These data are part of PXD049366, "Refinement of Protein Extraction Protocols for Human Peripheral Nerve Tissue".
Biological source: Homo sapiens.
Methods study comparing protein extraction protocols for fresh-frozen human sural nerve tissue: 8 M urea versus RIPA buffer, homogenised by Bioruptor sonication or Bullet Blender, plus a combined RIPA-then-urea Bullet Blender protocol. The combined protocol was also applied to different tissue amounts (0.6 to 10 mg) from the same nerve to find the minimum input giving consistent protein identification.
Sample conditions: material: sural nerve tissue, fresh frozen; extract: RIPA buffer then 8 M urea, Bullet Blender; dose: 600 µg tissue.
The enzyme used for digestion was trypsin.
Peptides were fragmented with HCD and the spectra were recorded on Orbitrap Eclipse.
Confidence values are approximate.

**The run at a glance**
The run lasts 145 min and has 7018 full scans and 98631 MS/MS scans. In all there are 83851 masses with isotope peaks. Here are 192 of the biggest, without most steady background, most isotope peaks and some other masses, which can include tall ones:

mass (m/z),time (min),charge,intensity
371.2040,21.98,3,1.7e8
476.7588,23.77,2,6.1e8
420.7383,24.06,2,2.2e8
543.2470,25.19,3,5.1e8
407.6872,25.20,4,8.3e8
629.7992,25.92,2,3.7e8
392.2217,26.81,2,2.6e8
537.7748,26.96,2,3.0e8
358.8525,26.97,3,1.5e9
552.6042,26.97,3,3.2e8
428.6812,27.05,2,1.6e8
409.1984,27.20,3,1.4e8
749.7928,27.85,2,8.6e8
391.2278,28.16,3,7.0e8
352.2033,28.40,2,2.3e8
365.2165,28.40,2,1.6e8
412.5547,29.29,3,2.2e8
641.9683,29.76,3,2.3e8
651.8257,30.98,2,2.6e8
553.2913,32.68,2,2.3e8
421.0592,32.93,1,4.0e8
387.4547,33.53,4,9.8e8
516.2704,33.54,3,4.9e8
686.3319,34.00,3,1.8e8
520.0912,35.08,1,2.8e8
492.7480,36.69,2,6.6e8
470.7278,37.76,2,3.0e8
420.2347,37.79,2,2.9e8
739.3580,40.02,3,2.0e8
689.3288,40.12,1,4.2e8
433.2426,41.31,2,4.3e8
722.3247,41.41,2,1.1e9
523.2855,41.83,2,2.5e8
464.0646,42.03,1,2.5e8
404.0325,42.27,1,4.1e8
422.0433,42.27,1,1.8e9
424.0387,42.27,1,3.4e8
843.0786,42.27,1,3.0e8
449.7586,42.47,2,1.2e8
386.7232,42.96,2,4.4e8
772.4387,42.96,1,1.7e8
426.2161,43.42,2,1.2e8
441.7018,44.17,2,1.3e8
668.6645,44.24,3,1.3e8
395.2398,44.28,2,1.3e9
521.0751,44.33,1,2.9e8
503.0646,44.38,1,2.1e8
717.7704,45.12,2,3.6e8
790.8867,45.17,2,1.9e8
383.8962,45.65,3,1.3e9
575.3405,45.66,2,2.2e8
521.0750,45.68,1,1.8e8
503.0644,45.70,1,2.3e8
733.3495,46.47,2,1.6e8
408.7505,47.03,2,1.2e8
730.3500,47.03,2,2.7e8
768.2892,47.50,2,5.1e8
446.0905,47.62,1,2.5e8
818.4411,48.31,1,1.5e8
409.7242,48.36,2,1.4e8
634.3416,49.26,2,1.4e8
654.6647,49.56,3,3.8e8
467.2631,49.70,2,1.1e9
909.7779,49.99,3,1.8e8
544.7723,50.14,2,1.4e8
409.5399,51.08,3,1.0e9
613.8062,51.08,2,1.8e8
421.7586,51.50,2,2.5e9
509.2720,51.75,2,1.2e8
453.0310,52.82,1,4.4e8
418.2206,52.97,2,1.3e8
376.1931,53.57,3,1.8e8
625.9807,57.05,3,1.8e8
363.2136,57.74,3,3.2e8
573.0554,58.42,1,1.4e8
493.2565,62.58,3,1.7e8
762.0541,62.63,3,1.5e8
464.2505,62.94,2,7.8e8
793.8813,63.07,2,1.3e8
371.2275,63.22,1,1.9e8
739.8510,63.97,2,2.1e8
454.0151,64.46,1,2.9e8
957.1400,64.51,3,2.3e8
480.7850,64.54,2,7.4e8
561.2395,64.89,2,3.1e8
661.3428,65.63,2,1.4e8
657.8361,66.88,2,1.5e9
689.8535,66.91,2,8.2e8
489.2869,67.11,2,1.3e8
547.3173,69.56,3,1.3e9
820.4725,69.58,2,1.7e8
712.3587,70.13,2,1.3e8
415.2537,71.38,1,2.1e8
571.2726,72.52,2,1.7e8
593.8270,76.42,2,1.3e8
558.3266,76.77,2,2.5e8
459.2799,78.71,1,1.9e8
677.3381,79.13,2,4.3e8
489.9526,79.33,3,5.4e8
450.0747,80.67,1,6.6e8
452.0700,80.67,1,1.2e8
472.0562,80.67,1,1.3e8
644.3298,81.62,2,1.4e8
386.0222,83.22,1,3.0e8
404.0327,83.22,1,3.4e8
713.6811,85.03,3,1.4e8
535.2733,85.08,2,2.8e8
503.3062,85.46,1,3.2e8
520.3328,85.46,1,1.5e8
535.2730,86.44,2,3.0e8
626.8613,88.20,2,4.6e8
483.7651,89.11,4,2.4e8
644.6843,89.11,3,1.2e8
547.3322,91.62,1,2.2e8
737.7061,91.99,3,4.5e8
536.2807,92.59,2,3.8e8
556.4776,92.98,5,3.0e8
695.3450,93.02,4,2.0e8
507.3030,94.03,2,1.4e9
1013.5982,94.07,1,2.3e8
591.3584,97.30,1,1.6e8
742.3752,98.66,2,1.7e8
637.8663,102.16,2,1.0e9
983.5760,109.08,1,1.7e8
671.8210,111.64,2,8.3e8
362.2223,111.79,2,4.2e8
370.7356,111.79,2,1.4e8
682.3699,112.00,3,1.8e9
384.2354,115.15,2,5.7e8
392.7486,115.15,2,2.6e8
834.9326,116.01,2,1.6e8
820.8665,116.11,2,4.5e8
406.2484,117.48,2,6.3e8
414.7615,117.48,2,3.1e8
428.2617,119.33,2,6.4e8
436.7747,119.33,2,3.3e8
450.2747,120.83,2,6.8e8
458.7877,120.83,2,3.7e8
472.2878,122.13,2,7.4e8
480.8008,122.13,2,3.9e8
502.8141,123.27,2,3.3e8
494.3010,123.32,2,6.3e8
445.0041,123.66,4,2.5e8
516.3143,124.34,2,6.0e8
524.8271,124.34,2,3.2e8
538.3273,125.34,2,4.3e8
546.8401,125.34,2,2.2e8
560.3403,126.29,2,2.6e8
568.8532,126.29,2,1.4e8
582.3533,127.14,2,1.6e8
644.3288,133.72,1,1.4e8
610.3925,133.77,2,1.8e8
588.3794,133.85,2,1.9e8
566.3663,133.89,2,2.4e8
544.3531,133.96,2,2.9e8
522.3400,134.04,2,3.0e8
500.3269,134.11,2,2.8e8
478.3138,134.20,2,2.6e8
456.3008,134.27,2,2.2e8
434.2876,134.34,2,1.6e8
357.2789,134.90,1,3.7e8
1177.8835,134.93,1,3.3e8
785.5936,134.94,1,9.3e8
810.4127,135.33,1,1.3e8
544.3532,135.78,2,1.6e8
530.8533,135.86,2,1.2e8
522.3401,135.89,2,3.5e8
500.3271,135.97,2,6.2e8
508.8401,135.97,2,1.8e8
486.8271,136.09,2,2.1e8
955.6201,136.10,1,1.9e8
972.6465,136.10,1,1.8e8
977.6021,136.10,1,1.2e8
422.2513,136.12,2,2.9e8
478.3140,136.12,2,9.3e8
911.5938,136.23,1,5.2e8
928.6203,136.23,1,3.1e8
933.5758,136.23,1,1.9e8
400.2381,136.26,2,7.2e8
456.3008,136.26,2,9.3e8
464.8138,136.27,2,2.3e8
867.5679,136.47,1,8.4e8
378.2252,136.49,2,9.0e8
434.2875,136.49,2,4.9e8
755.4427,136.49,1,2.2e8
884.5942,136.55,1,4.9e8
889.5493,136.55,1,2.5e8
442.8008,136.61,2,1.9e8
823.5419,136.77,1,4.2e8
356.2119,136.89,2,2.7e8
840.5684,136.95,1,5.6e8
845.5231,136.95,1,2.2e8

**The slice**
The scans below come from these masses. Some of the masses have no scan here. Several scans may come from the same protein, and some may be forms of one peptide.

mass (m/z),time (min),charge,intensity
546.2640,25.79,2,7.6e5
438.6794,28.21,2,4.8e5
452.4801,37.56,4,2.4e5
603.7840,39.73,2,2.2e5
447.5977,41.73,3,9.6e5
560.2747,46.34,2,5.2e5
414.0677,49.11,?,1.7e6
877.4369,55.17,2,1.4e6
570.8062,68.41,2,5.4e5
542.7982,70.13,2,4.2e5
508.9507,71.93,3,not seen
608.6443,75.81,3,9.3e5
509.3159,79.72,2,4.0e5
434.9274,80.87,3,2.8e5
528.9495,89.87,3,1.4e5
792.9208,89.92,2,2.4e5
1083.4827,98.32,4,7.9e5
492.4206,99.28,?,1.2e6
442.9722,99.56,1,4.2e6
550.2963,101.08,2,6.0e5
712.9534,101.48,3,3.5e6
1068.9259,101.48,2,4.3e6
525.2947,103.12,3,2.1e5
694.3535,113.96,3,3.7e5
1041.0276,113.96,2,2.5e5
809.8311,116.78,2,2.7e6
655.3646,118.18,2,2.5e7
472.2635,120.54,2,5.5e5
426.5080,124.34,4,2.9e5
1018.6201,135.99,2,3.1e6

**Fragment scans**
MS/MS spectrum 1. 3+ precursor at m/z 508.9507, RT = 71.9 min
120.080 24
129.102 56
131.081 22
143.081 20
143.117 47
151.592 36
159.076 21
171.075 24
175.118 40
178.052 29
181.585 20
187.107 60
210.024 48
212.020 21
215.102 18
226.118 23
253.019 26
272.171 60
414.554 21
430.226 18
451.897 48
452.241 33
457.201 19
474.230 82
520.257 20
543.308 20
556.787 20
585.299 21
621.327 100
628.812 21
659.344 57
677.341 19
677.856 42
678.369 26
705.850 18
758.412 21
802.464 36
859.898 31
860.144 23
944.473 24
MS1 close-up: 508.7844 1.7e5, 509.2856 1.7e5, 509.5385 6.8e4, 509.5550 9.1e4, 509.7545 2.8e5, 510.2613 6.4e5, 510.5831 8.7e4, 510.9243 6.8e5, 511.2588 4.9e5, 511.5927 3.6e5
Assignment: GILPQEVDKEIQR
Confidence in the match: 60%
Competing matches: nothing close
Source protein: ABC-type organic anion transporter ABCA8 (ABCA8, O94911), if the peptide is right
Fragment annotation: y1 175.118, y10 2+ 621.327, y10 3+ 414.554, a2 143.117

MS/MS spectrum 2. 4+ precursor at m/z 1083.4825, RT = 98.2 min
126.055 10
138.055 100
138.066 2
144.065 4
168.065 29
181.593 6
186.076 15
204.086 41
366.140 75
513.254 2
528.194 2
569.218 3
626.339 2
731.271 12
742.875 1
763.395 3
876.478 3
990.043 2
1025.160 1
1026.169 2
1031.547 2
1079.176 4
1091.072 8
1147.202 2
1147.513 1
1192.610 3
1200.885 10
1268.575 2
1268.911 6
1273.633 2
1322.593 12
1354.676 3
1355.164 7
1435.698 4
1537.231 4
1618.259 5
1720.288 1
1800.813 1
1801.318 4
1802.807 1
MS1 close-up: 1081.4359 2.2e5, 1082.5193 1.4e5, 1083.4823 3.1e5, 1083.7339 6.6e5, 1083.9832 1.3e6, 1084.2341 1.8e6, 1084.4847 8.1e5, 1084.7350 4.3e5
Assignment: NSFN(HexNAc6Hex7)ISNLLVLHLSHNR
Confidence in the match: 90%
Competing matches: nothing close
Source protein: Prolargin (PRELP, P51888)
Fragment annotation: y4 513.254, y5 626.339, y6 763.395, y7 876.478, HexNAc fragment oxonium 138.055, HexNAc fragment oxonium 144.065, HexNAc-2H2O oxonium 168.065, HexNAc-H2O oxonium 186.076, HexNAc oxonium 204.086, HexHexNAc oxonium 366.140, Hex2HexNAc oxonium 528.194, Y1 2+ 1091.072, Y2 2+ 1192.610, Y3 2+ 1273.633, Y4 2+ 1354.676, Y5 2+ 1435.698

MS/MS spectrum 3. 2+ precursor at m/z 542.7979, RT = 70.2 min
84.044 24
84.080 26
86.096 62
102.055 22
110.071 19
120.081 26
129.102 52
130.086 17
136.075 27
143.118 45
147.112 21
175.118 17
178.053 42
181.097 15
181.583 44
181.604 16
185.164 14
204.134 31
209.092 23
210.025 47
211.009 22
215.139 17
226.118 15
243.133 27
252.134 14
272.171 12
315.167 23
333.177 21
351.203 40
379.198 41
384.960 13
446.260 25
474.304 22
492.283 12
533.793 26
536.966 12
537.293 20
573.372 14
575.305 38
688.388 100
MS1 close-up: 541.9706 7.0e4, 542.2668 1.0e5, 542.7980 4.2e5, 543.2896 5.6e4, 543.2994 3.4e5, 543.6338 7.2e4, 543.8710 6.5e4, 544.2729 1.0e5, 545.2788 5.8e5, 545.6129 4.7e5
Assignment: EPAVLELEGK
Confidence in the match: 99%
Competing matches: nothing close
Source protein: Adenylyl cyclase-associated protein 1 (CAP1, Q01518)
Fragment annotation: y1 147.112, y2 204.134, y3 333.177, y4 446.260, y5 575.305, y6 688.388, y1-H2O 129.102, y1-NH3 130.086, y3-H2O 315.167, b2-H2O 209.092, b4-H2O 379.198, b5-H2O 492.283, a1 102.055, precursor-H2O 2+ 533.793, LE-CO internal 215.139, LE internal 243.133, imm E-H2O 84.044, imm K-NH3 84.080, imm L/I 86.096

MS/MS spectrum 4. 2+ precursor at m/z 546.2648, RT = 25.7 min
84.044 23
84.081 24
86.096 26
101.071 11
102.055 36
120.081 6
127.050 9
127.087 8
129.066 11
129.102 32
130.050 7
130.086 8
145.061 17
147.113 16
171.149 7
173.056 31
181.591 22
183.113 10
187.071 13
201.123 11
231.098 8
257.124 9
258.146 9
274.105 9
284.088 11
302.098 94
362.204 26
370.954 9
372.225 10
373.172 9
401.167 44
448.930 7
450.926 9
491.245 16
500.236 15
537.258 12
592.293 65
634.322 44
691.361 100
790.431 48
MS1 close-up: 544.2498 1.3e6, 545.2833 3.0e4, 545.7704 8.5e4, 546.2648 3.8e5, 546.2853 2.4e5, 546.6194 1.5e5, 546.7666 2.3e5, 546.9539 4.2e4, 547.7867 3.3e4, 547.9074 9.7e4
Assignment: N(deam)GEVVTESQK
Confidence in the match: 99%
Competing matches: nothing close
Source protein: Peripherin (PRPH, P41219)
Fragment annotation: y1 147.113, y3 362.204, y4 491.245, y5 592.293, y6 691.361, y7 790.431, b2 173.056, b3 302.098, b4 401.167, b5 500.236, y1-H2O 129.102, y1-NH3 130.086, y2-NH3 258.146, b3-H2O 284.088, a2 145.061, a3 274.105, a4 373.172, precursor-H2O 2+ 537.258, VT-H2O internal 183.113, GE internal 187.071, VT internal 201.123, TE internal 231.098, imm E-H2O 84.044, imm K-NH3 84.081, imm Q 101.071, imm E 102.055

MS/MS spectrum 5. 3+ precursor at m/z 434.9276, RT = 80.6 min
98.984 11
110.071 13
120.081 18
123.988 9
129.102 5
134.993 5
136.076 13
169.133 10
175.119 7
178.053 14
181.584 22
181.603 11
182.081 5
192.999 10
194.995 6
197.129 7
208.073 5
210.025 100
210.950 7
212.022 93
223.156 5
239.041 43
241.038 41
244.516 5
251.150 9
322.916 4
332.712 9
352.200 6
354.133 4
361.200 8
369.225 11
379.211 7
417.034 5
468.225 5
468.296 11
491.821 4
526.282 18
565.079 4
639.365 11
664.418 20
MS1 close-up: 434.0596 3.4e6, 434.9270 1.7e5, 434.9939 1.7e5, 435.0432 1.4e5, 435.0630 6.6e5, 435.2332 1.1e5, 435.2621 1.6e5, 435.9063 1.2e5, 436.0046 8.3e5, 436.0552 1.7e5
Assignment: HLQFIPVVPPR
Confidence in the match: 99%
Competing matches: nothing close
Source protein: Dystroglycan 1 (DAG1, Q14118)
Fragment annotation: y1 175.119, y3 369.225, y4 468.296, y6 664.418, y6 2+ 332.712, b2 251.150, b3 379.211, b4 526.282, b5 639.365, y3-NH3 352.200, b3-H2O 361.200, a2 223.156, imm H 110.071, imm F 120.081

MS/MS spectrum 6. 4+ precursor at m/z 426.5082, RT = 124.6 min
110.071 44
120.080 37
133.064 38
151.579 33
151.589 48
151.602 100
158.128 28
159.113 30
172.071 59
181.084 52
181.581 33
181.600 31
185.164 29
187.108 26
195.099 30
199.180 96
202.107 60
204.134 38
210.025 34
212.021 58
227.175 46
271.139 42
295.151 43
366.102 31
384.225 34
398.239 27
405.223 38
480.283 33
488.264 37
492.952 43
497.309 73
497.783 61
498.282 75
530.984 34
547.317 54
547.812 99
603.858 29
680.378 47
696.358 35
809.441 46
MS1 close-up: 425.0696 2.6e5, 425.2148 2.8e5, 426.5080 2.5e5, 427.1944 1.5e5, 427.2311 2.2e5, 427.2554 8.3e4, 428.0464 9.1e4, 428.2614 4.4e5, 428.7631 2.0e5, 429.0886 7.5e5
Assignment: no peptide assigned

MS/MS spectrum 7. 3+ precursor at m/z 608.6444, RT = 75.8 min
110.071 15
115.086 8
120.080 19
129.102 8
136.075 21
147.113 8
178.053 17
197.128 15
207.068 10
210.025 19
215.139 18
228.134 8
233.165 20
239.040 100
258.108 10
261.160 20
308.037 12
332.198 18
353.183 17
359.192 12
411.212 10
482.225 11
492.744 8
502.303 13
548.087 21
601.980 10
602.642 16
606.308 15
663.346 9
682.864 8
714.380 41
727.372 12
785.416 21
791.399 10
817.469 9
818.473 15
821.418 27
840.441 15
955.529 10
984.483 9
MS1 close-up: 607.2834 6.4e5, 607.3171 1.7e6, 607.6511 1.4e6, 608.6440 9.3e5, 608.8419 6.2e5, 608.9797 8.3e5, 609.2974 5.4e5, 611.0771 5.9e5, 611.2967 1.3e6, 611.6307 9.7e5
Assignment: ELQELVQYPVEHPDK
Confidence in the match: 99%
Competing matches: nothing close
Source protein: Transitional endoplasmic reticulum ATPase (VCP, P55072)
Fragment annotation: y1 147.113, y3 359.192, y7 821.418, y7 2+ 411.212, y8 984.483, y8 2+ 492.744, y10 2+ 606.308, y12 2+ 727.372, y13 2+ 791.399, b7 840.441, y1-H2O 129.102, b3-H2O 353.183, b4-H2O 482.225, a2 215.139, precursor-H2O 3+ 602.642, imm H 110.071, imm Y 136.075

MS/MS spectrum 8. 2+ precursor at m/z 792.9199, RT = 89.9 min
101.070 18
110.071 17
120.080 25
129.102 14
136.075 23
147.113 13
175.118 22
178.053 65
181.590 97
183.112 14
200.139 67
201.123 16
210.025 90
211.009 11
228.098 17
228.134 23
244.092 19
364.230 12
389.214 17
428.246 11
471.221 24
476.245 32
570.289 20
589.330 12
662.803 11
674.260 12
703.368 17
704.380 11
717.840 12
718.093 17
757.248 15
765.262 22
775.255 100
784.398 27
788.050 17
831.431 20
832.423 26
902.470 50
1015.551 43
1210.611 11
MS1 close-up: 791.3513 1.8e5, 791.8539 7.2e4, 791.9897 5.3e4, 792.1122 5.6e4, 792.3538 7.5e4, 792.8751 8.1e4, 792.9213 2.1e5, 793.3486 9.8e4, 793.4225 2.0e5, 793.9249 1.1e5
Assignment: NIQDVLAQNLSGGQK
Confidence in the match: 99%
Competing matches: nothing close
Source protein: ABC-type organic anion transporter ABCA8 (ABCA8, O94911)
Fragment annotation: y1 147.113, y4 389.214, y5 476.245, y6 589.330, y7 703.368, y8 831.431, y9 902.470, y10 1015.551, b2 228.134, b4 471.221, b5 570.289, y1-H2O 129.102, a2 200.139, imm Q 101.070

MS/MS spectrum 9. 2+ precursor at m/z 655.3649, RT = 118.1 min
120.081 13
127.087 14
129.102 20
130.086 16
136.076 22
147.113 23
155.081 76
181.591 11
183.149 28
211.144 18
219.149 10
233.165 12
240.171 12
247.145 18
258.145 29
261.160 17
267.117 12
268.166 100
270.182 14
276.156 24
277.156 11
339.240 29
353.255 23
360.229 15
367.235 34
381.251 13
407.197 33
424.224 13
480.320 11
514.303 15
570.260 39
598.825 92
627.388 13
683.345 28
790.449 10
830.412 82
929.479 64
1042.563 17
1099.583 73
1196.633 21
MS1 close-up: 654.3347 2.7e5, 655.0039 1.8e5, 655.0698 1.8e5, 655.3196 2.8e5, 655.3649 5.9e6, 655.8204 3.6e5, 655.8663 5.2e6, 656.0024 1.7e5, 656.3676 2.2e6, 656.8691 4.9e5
Assignment: LPGLVFLYMEK
Confidence in the match: 99%
Competing matches: nothing close
Source protein: Prolargin (PRELP, P51888)
Fragment annotation: y1 147.113, y2 276.156, y3 407.197, y4 570.260, y5 683.345, y6 830.412, y7 929.479, y8 1042.563, y9 1099.583, y10 1196.633, y10 2+ 598.825, b2 211.144, b3 268.166, b4 381.251, b5 480.320, b6 627.388, y1-H2O 129.102, y1-NH3 130.086, y2-H2O 258.145, a2 183.149, a3 240.171, a4 353.255, PG-CO internal 127.087, PG internal 155.081, VF-CO internal 219.149, FL-CO internal 233.165, VF internal 247.145, FL internal 261.160, GLV internal 270.182, LY internal 277.156, LVF internal 360.229, PGLV internal 367.235, FLY internal 424.224, PGLVF internal 514.303, imm F 120.081, imm Y 136.076

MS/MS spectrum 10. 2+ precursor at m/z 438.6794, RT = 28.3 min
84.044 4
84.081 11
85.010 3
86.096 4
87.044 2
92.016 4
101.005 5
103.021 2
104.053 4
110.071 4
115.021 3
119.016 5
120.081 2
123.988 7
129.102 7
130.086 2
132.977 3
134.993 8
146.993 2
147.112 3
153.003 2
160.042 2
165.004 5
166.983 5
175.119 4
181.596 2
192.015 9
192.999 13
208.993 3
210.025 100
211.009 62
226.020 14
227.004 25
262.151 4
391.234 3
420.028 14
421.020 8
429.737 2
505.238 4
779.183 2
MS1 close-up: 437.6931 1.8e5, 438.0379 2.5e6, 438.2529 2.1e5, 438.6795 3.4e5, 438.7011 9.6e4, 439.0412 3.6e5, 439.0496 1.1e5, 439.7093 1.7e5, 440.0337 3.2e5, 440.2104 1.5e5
Assignment: (pyro)-QEMNESR
Confidence in the match: 90%
Competing matches: nothing close
Source protein: Peripherin (PRPH, P41219)
Fragment annotation: y1 175.119, y2 262.151, y4 505.238, a1 84.044, imm M 104.053

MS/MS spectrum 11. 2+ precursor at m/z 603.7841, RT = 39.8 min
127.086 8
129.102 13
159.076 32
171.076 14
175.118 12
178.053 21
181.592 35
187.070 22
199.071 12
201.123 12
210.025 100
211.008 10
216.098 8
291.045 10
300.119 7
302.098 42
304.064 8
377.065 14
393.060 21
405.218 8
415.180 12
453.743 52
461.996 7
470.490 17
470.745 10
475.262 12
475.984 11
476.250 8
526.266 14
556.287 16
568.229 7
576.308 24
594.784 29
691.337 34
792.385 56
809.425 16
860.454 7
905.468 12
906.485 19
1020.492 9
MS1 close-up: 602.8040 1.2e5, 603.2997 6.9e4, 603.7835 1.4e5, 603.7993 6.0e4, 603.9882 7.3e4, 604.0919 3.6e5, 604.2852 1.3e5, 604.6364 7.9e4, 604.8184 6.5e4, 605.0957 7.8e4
Assignment: DADLTDTAQTR
Confidence in the match: 99%
Competing matches: nothing close
Source protein: GDP-L-fucose synthase (GFUS, Q13630)
Fragment annotation: y1 175.118, y4 475.262, y5 576.308, y6 691.337, y7 792.385, y8 905.468, y9 1020.492, b2 187.070, b3 302.098, b4 415.180, a2 159.076, precursor-H2O 2+ 594.784

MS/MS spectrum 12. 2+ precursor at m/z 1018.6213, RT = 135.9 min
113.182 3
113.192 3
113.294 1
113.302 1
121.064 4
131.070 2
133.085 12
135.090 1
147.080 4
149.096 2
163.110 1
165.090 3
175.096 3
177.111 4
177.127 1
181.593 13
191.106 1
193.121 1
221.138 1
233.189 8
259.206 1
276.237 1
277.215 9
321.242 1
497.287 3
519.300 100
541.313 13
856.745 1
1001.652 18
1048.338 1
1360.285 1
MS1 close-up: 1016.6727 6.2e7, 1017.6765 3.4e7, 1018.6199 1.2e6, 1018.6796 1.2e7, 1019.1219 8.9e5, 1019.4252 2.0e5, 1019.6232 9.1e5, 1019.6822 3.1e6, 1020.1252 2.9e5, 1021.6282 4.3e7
Assignment: none found

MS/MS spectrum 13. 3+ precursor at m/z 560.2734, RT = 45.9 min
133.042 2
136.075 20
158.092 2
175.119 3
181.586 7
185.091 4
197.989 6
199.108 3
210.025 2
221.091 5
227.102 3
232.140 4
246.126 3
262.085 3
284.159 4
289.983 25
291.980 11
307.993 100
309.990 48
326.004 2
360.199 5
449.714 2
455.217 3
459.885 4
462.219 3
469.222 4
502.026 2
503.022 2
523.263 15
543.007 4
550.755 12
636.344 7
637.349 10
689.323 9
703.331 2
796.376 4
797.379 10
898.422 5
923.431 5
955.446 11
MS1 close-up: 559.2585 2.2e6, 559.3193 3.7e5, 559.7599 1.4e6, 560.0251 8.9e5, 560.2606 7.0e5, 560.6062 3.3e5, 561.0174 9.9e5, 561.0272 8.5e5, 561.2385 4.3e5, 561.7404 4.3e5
Assignment: TTVPEVEPPQDSHSR
Confidence in the match: 60%
Competing matches: nothing close
Source protein: Peripherin (PRPH, P41219), if the peptide is right
Fragment annotation: y1 175.119, y8 923.431, y8 2+ 462.219, y12 2+ 689.323, y12 3+ 459.885, y1-NH3 158.092, y4-NH3 469.222, b2-H2O 185.091, b3-H2O 284.159
Likely also present: YGTC(cam)IYQGR [z=2] - b2 221.091, y2 232.140, y3 360.199, y4 523.263, y5 636.344, y6 796.376

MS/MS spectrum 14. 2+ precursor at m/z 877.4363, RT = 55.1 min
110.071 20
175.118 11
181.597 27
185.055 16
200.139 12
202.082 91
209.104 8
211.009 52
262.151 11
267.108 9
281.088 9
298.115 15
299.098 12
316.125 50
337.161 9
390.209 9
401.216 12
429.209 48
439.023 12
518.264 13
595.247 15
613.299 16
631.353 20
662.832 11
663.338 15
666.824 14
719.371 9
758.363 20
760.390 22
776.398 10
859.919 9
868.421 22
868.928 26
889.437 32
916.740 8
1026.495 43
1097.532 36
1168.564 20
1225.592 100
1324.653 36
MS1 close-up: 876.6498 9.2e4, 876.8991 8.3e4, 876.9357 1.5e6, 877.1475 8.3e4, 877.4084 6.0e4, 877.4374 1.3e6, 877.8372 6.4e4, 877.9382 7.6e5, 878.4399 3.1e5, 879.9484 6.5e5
Assignment: not identified

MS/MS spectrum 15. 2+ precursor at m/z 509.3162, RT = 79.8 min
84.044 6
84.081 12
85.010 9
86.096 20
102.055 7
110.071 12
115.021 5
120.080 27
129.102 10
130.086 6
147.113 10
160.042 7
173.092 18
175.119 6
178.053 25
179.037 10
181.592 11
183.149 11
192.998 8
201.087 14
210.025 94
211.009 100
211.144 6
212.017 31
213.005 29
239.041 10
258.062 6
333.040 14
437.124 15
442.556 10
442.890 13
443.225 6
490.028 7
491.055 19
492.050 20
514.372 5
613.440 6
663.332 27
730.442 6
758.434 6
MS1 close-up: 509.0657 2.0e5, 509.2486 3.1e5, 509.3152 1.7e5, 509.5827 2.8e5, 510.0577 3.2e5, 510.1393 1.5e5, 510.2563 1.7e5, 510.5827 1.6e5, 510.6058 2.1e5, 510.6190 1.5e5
Assignment: RPPLFFLK
Confidence in the match: 90%
Competing matches: nothing close
Source protein: ABC-type organic anion transporter ABCA8 (ABCA8, O94911)
Fragment annotation: y1 147.113, b6 758.434, y1-H2O 129.102, y1-NH3 130.086, a6 730.442, imm K-NH3 84.081, imm L/I 86.096, imm F 120.080

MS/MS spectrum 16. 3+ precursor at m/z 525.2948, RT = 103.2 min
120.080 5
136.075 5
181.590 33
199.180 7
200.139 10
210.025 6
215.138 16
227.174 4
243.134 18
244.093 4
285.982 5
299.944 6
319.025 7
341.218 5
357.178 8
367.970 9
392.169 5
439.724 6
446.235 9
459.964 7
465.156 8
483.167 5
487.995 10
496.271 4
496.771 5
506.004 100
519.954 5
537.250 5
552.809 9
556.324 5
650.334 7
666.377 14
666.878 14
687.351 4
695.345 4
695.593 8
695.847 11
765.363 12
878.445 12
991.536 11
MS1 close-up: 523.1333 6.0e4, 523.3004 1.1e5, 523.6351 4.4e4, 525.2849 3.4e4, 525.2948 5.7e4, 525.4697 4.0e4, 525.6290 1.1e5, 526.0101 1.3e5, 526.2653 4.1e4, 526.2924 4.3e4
Assignment: LENLLLLDLQHN(-nh3)R
Confidence in the match: 70%
Competing matches: nothing close
Source protein: Prolargin (PRELP, P51888), if the peptide is right
Fragment annotation: y4 537.250, y5 650.334, y6 765.363, y7 878.445, y7 2+ 439.724, y8 991.536, y8 2+ 496.271, y9 2+ 552.809, y11 2+ 666.377, b2 243.134, b3 357.178, y3-NH3 392.169, a2 215.138, NLL internal 341.218, y8 2+ isotope 496.771, y11 2+ isotope 666.878

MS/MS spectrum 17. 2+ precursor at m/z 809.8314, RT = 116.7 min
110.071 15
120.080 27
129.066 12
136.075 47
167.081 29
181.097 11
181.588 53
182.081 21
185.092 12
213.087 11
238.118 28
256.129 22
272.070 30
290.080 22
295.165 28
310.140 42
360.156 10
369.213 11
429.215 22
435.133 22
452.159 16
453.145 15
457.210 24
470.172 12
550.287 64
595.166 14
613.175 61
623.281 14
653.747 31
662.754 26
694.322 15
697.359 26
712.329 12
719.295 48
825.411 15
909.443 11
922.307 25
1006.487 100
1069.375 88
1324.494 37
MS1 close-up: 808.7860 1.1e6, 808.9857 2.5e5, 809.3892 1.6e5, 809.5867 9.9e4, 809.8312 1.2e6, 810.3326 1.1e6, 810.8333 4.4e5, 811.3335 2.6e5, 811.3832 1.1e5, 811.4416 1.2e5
Assignment: EC(cam)YC(cam)PPDFPSALY
Confidence in the match: 99%
Competing matches: nothing close
Source protein: Prolargin (PRELP, P51888)
Fragment annotation: y1 182.081, y2 295.165, y5 550.287, y6 697.359, y8 909.443, y9 1006.487, b2 290.080, b3 453.145, b4 613.175, b7 922.307, b8 1069.375, b11 1324.494, b2-H2O 272.070, b3-H2O 435.133, b4-H2O 595.166, PS-H2O internal 167.081, PS internal 185.092, PD internal 213.087, PSA-H2O internal 238.118, PSA internal 256.129, PPD internal 310.140, PDF internal 360.156, PSAL internal 369.213, PPDF internal 457.210, C(cam)PPD internal 470.172, imm F 120.080, imm Y 136.075

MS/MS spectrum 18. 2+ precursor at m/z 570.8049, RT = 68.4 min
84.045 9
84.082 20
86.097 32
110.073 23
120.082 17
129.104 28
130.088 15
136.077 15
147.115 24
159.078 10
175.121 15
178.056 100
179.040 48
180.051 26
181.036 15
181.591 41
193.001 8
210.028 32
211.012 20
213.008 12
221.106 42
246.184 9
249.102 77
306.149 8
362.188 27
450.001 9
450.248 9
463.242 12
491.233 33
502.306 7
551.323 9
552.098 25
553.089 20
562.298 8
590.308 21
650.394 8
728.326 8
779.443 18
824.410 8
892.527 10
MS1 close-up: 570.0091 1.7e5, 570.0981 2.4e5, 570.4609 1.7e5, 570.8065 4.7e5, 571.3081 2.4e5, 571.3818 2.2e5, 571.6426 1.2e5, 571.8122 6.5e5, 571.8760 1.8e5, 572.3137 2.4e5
Assignment: (pyro)-QHLEVYAAVK
Confidence in the match: 99%
Competing matches: nothing close
Source protein: ABC-type organic anion transporter ABCA8 (ABCA8, O94911) (or a close relative)
Fragment annotation: y1 147.115, y2 246.184, y5 551.323, y6 650.394, y7 779.443, y8 892.527, b2 249.102, b3 362.188, b4 491.233, b5 590.308, b7 824.410, y1-H2O 129.104, y1-NH3 130.088, a1 84.045, a2 221.106, precursor-NH3 2+ 562.298, YAA internal 306.149, imm K-NH3 84.082, imm L/I 86.097, imm H 110.073, imm Y 136.077

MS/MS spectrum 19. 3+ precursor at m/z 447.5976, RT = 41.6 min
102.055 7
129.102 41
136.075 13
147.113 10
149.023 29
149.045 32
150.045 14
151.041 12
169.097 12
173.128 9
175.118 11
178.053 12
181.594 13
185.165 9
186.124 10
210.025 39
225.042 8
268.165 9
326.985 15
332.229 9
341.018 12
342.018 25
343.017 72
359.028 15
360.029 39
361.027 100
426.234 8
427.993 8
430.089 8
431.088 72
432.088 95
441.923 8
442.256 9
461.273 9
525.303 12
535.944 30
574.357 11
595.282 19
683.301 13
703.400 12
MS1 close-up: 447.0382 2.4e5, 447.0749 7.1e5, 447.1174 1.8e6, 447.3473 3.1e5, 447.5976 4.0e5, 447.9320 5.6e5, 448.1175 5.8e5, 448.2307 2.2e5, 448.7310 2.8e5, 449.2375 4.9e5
Assignment: KEPAVLELEGKK
Confidence in the match: 90%
Competing matches: nothing close
Source protein: Adenylyl cyclase-associated protein 1 (CAP1, Q01518)
Fragment annotation: y1 147.113, y3 332.229, y4 461.273, y5 574.357, y6 703.400, b4 426.234, b5 525.303, y1-H2O 129.102, b3-H2O 2+ 169.097, precursor-NH3 3+ 441.923, imm E 102.055, precursor-NH3 3+ isotope 442.256

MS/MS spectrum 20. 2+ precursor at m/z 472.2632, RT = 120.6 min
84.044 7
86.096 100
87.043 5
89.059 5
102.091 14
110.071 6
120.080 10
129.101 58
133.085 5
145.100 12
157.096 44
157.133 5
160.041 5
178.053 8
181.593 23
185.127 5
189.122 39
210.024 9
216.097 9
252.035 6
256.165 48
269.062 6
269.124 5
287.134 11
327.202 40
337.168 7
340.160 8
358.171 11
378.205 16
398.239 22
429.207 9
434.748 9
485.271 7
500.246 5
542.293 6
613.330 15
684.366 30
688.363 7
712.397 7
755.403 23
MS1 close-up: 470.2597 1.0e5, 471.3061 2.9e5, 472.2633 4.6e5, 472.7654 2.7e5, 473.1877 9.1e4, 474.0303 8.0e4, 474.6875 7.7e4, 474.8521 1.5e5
Assignment: none found

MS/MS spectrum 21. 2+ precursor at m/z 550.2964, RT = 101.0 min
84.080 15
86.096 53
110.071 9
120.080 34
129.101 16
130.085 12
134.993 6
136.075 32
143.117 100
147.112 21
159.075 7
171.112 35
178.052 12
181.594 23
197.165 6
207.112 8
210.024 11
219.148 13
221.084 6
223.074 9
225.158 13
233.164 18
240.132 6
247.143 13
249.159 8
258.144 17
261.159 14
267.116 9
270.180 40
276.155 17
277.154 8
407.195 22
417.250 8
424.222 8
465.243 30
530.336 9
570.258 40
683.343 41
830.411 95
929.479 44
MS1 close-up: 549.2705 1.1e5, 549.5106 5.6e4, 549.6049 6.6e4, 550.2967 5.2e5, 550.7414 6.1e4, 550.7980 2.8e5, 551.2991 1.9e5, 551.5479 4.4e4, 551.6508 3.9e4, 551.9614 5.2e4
Compared with scan 9, this peptide measures about 210.14 Da lighter. Shared peaks include scan 9's y1, y2, y3, y4, y5, y6 and y7. Moved by the same mass: scan 9's b4 to 171.112 (b2 here), b5 to 270.180 (b3 here), b6 to 417.250 (b4 here).
Assignment: GLVFLYMEK
Confidence in the match: 99%
Competing matches: nothing close
Source protein: Prolargin (PRELP, P51888)
Fragment annotation: y1 147.112, y2 276.155, y3 407.195, y4 570.258, y5 683.343, y6 830.411, y7 929.479, y7 2+ 465.243, b2 171.112, b3 270.180, b4 417.250, b5 530.336, y1-H2O 129.101, y1-NH3 130.085, y2-H2O 258.144, a2 143.117, VF-CO internal 219.148, FL-CO internal 233.164, VF internal 247.143, LY-CO internal 249.159, FL internal 261.159, LY internal 277.154, FLY internal 424.222, imm K-NH3 84.080, imm L/I 86.096, imm F 120.080, imm Y 136.075

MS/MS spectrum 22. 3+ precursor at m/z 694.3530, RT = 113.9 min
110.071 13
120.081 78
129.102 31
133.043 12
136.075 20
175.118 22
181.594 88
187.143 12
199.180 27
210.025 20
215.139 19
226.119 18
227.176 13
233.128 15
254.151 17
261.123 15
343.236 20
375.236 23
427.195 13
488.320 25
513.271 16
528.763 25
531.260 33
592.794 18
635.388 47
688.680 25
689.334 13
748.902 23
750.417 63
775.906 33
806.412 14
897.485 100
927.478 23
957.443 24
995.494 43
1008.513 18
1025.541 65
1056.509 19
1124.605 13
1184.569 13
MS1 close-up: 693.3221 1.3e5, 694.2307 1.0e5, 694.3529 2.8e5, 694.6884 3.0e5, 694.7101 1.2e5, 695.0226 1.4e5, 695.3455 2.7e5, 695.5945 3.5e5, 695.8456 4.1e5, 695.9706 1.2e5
Assignment: LTGVC(cam)PQSNVQFDFLTVR
Confidence in the match: 99%
Competing matches: nothing close
Source protein: ABC-type organic anion transporter ABCA8 (ABCA8, O94911)
Fragment annotation: y1 175.118, y3 375.236, y4 488.320, y5 635.388, y6 750.417, y7 897.485, y8 1025.541, y8 2+ 513.271, y9 1124.605, y13 2+ 775.906, b2 215.139, b5 531.260, b9 957.443, b10 1056.509, b11 1184.569, y8-NH3 1008.513, b3-H2O 254.151, a2 187.143, precursor-NH3 3+ 688.680, PQ internal 226.119, PQSN internal 427.195, imm F 120.081, imm C(cam) 133.043

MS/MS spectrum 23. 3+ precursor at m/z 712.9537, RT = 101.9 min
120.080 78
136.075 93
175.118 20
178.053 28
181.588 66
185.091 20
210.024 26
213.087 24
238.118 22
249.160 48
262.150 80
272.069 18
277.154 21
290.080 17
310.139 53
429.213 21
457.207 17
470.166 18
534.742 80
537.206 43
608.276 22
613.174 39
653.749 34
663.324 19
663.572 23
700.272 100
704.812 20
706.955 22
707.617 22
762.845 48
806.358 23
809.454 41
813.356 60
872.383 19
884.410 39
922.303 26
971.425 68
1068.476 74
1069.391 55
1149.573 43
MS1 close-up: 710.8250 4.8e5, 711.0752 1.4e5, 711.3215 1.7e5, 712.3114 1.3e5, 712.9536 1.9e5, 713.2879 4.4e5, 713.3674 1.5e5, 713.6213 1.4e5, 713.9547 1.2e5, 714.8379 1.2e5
Relative to scan 17, the neutral mass is about 518.19 Da heavier. Shared peaks include scan 17's b2, b4 and b7. Shifted by that mass: that scan's y1 to 700.272 (y5 here), y2 to 813.356 (y6 here), y5 to 1068.476 (y9 here).
Assignment: EC(cam)YC(cam)PPDFPSALYC(cam)DSR
Confidence in the match: 99%
Competing matches: nothing close
Source protein: Prolargin (PRELP, P51888)
Fragment annotation: y1 175.118, y2 262.150, y4 537.206, y5 700.272, y6 813.356, y8 971.425, y9 1068.476, y9 2+ 534.742, y10 2+ 608.276, y13 2+ 762.845, b2 290.080, b4 613.174, b7 922.303, b2-H2O 272.069, precursor-H2O 3+ 706.955, PS internal 185.091, PD internal 213.087, LY-CO internal 249.160, LY internal 277.154, PPD internal 310.139, PPDF internal 457.207, imm F 120.080, imm Y 136.075

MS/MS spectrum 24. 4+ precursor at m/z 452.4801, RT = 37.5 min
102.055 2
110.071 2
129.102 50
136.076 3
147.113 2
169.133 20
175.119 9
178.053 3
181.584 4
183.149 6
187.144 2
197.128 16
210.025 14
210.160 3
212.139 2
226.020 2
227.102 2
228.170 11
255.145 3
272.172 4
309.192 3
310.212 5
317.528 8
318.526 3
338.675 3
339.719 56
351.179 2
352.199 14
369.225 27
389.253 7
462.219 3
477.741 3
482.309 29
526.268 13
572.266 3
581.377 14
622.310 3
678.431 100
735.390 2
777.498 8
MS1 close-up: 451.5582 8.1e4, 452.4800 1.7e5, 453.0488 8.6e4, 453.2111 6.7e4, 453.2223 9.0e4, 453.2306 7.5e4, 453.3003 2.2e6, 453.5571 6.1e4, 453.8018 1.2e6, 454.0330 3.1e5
Assignment: TTVPEVEPPQDSHSRK
Confidence in the match: 60%
Competing matches: nothing close
Source protein: Peripherin (PRPH, P41219), if the peptide is right
Fragment annotation: y1 147.113, y8 2+ 477.741, y9 2+ 526.268, y9 3+ 351.179, y1-H2O 129.102, imm E 102.055, imm H 110.071
Likely also present: KVPVIPPR [z=2] - y1 175.119, b2 228.170, y2 272.172, y3 369.225, y4 482.309, y5 581.377, y6 678.431, y7 777.498

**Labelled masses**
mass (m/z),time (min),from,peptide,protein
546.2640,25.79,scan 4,N(deam)GEVVTESQK,PRPH
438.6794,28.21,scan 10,(pyro)-QEMNESR,PRPH
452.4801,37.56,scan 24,TTVPEVEPPQDSHSRK (uncertain),"PRPH, if the peptide is right"
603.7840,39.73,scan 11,DADLTDTAQTR,GFUS
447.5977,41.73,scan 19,KEPAVLELEGKK,CAP1
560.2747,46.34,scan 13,TTVPEVEPPQDSHSR (uncertain),"PRPH, if the peptide is right"
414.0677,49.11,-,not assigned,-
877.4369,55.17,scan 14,not assigned,-
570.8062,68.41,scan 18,(pyro)-QHLEVYAAVK,ABCA8 (or a close relative)
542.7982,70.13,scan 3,EPAVLELEGK,CAP1
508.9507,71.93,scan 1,GILPQEVDKEIQR (uncertain),"ABCA8, if the peptide is right"
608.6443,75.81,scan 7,ELQELVQYPVEHPDK,VCP
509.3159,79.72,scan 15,RPPLFFLK,ABCA8
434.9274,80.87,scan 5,HLQFIPVVPPR,DAG1
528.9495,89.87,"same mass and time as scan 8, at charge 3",NIQDVLAQNLSGGQK,ABCA8
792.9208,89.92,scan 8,NIQDVLAQNLSGGQK,ABCA8
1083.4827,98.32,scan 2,NSFN(HexNAc6Hex7)ISNLLVLHLSHNR,PRELP
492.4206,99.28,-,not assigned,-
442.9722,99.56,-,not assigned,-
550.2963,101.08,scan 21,GLVFLYMEK,PRELP
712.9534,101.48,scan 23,EC(cam)YC(cam)PPDFPSALYC(cam)DSR,PRELP
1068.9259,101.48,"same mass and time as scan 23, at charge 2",EC(cam)YC(cam)PPDFPSALYC(cam)DSR,PRELP
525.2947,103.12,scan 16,LENLLLLDLQHN(-nh3)R (uncertain),"PRELP, if the peptide is right"
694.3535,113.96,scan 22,LTGVC(cam)PQSNVQFDFLTVR,ABCA8
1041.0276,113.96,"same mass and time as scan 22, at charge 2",LTGVC(cam)PQSNVQFDFLTVR,ABCA8
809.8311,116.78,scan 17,EC(cam)YC(cam)PPDFPSALY,PRELP
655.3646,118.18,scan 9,LPGLVFLYMEK,PRELP
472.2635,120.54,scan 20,not assigned,-
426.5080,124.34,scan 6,not assigned,-
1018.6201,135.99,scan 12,not assigned,-

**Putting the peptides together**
- Scans 2, 9, 17, 21 and 23: 5 peptides of Prolargin (PRELP, P51888). These scans cover residues 76-92, 149-159 and 286-302 of its 382 residues. Scan 16 may belong here too.
- Scans 3 and 19: 2 peptides of Adenylyl cyclase-associated protein 1 (CAP1, Q01518). These scans cover residues 317-328 of its 475 residues.
- Scans 4 and 10: 2 peptides of Peripherin (PRPH, P41219). These scans cover residues 310-316 and 447-456 of its 470 residues. Scans 13 and 24 may belong here too.
- Scans 8, 15, 18 and 22: 4 peptides of ABC-type organic anion transporter ABCA8 (ABCA8, O94911). These scans cover residues 431-438, 559-576, 608-622 and 1378-1387 of its 1621 residues. 1 of the peptides could also come from a close relative. Scan 1 may belong here too.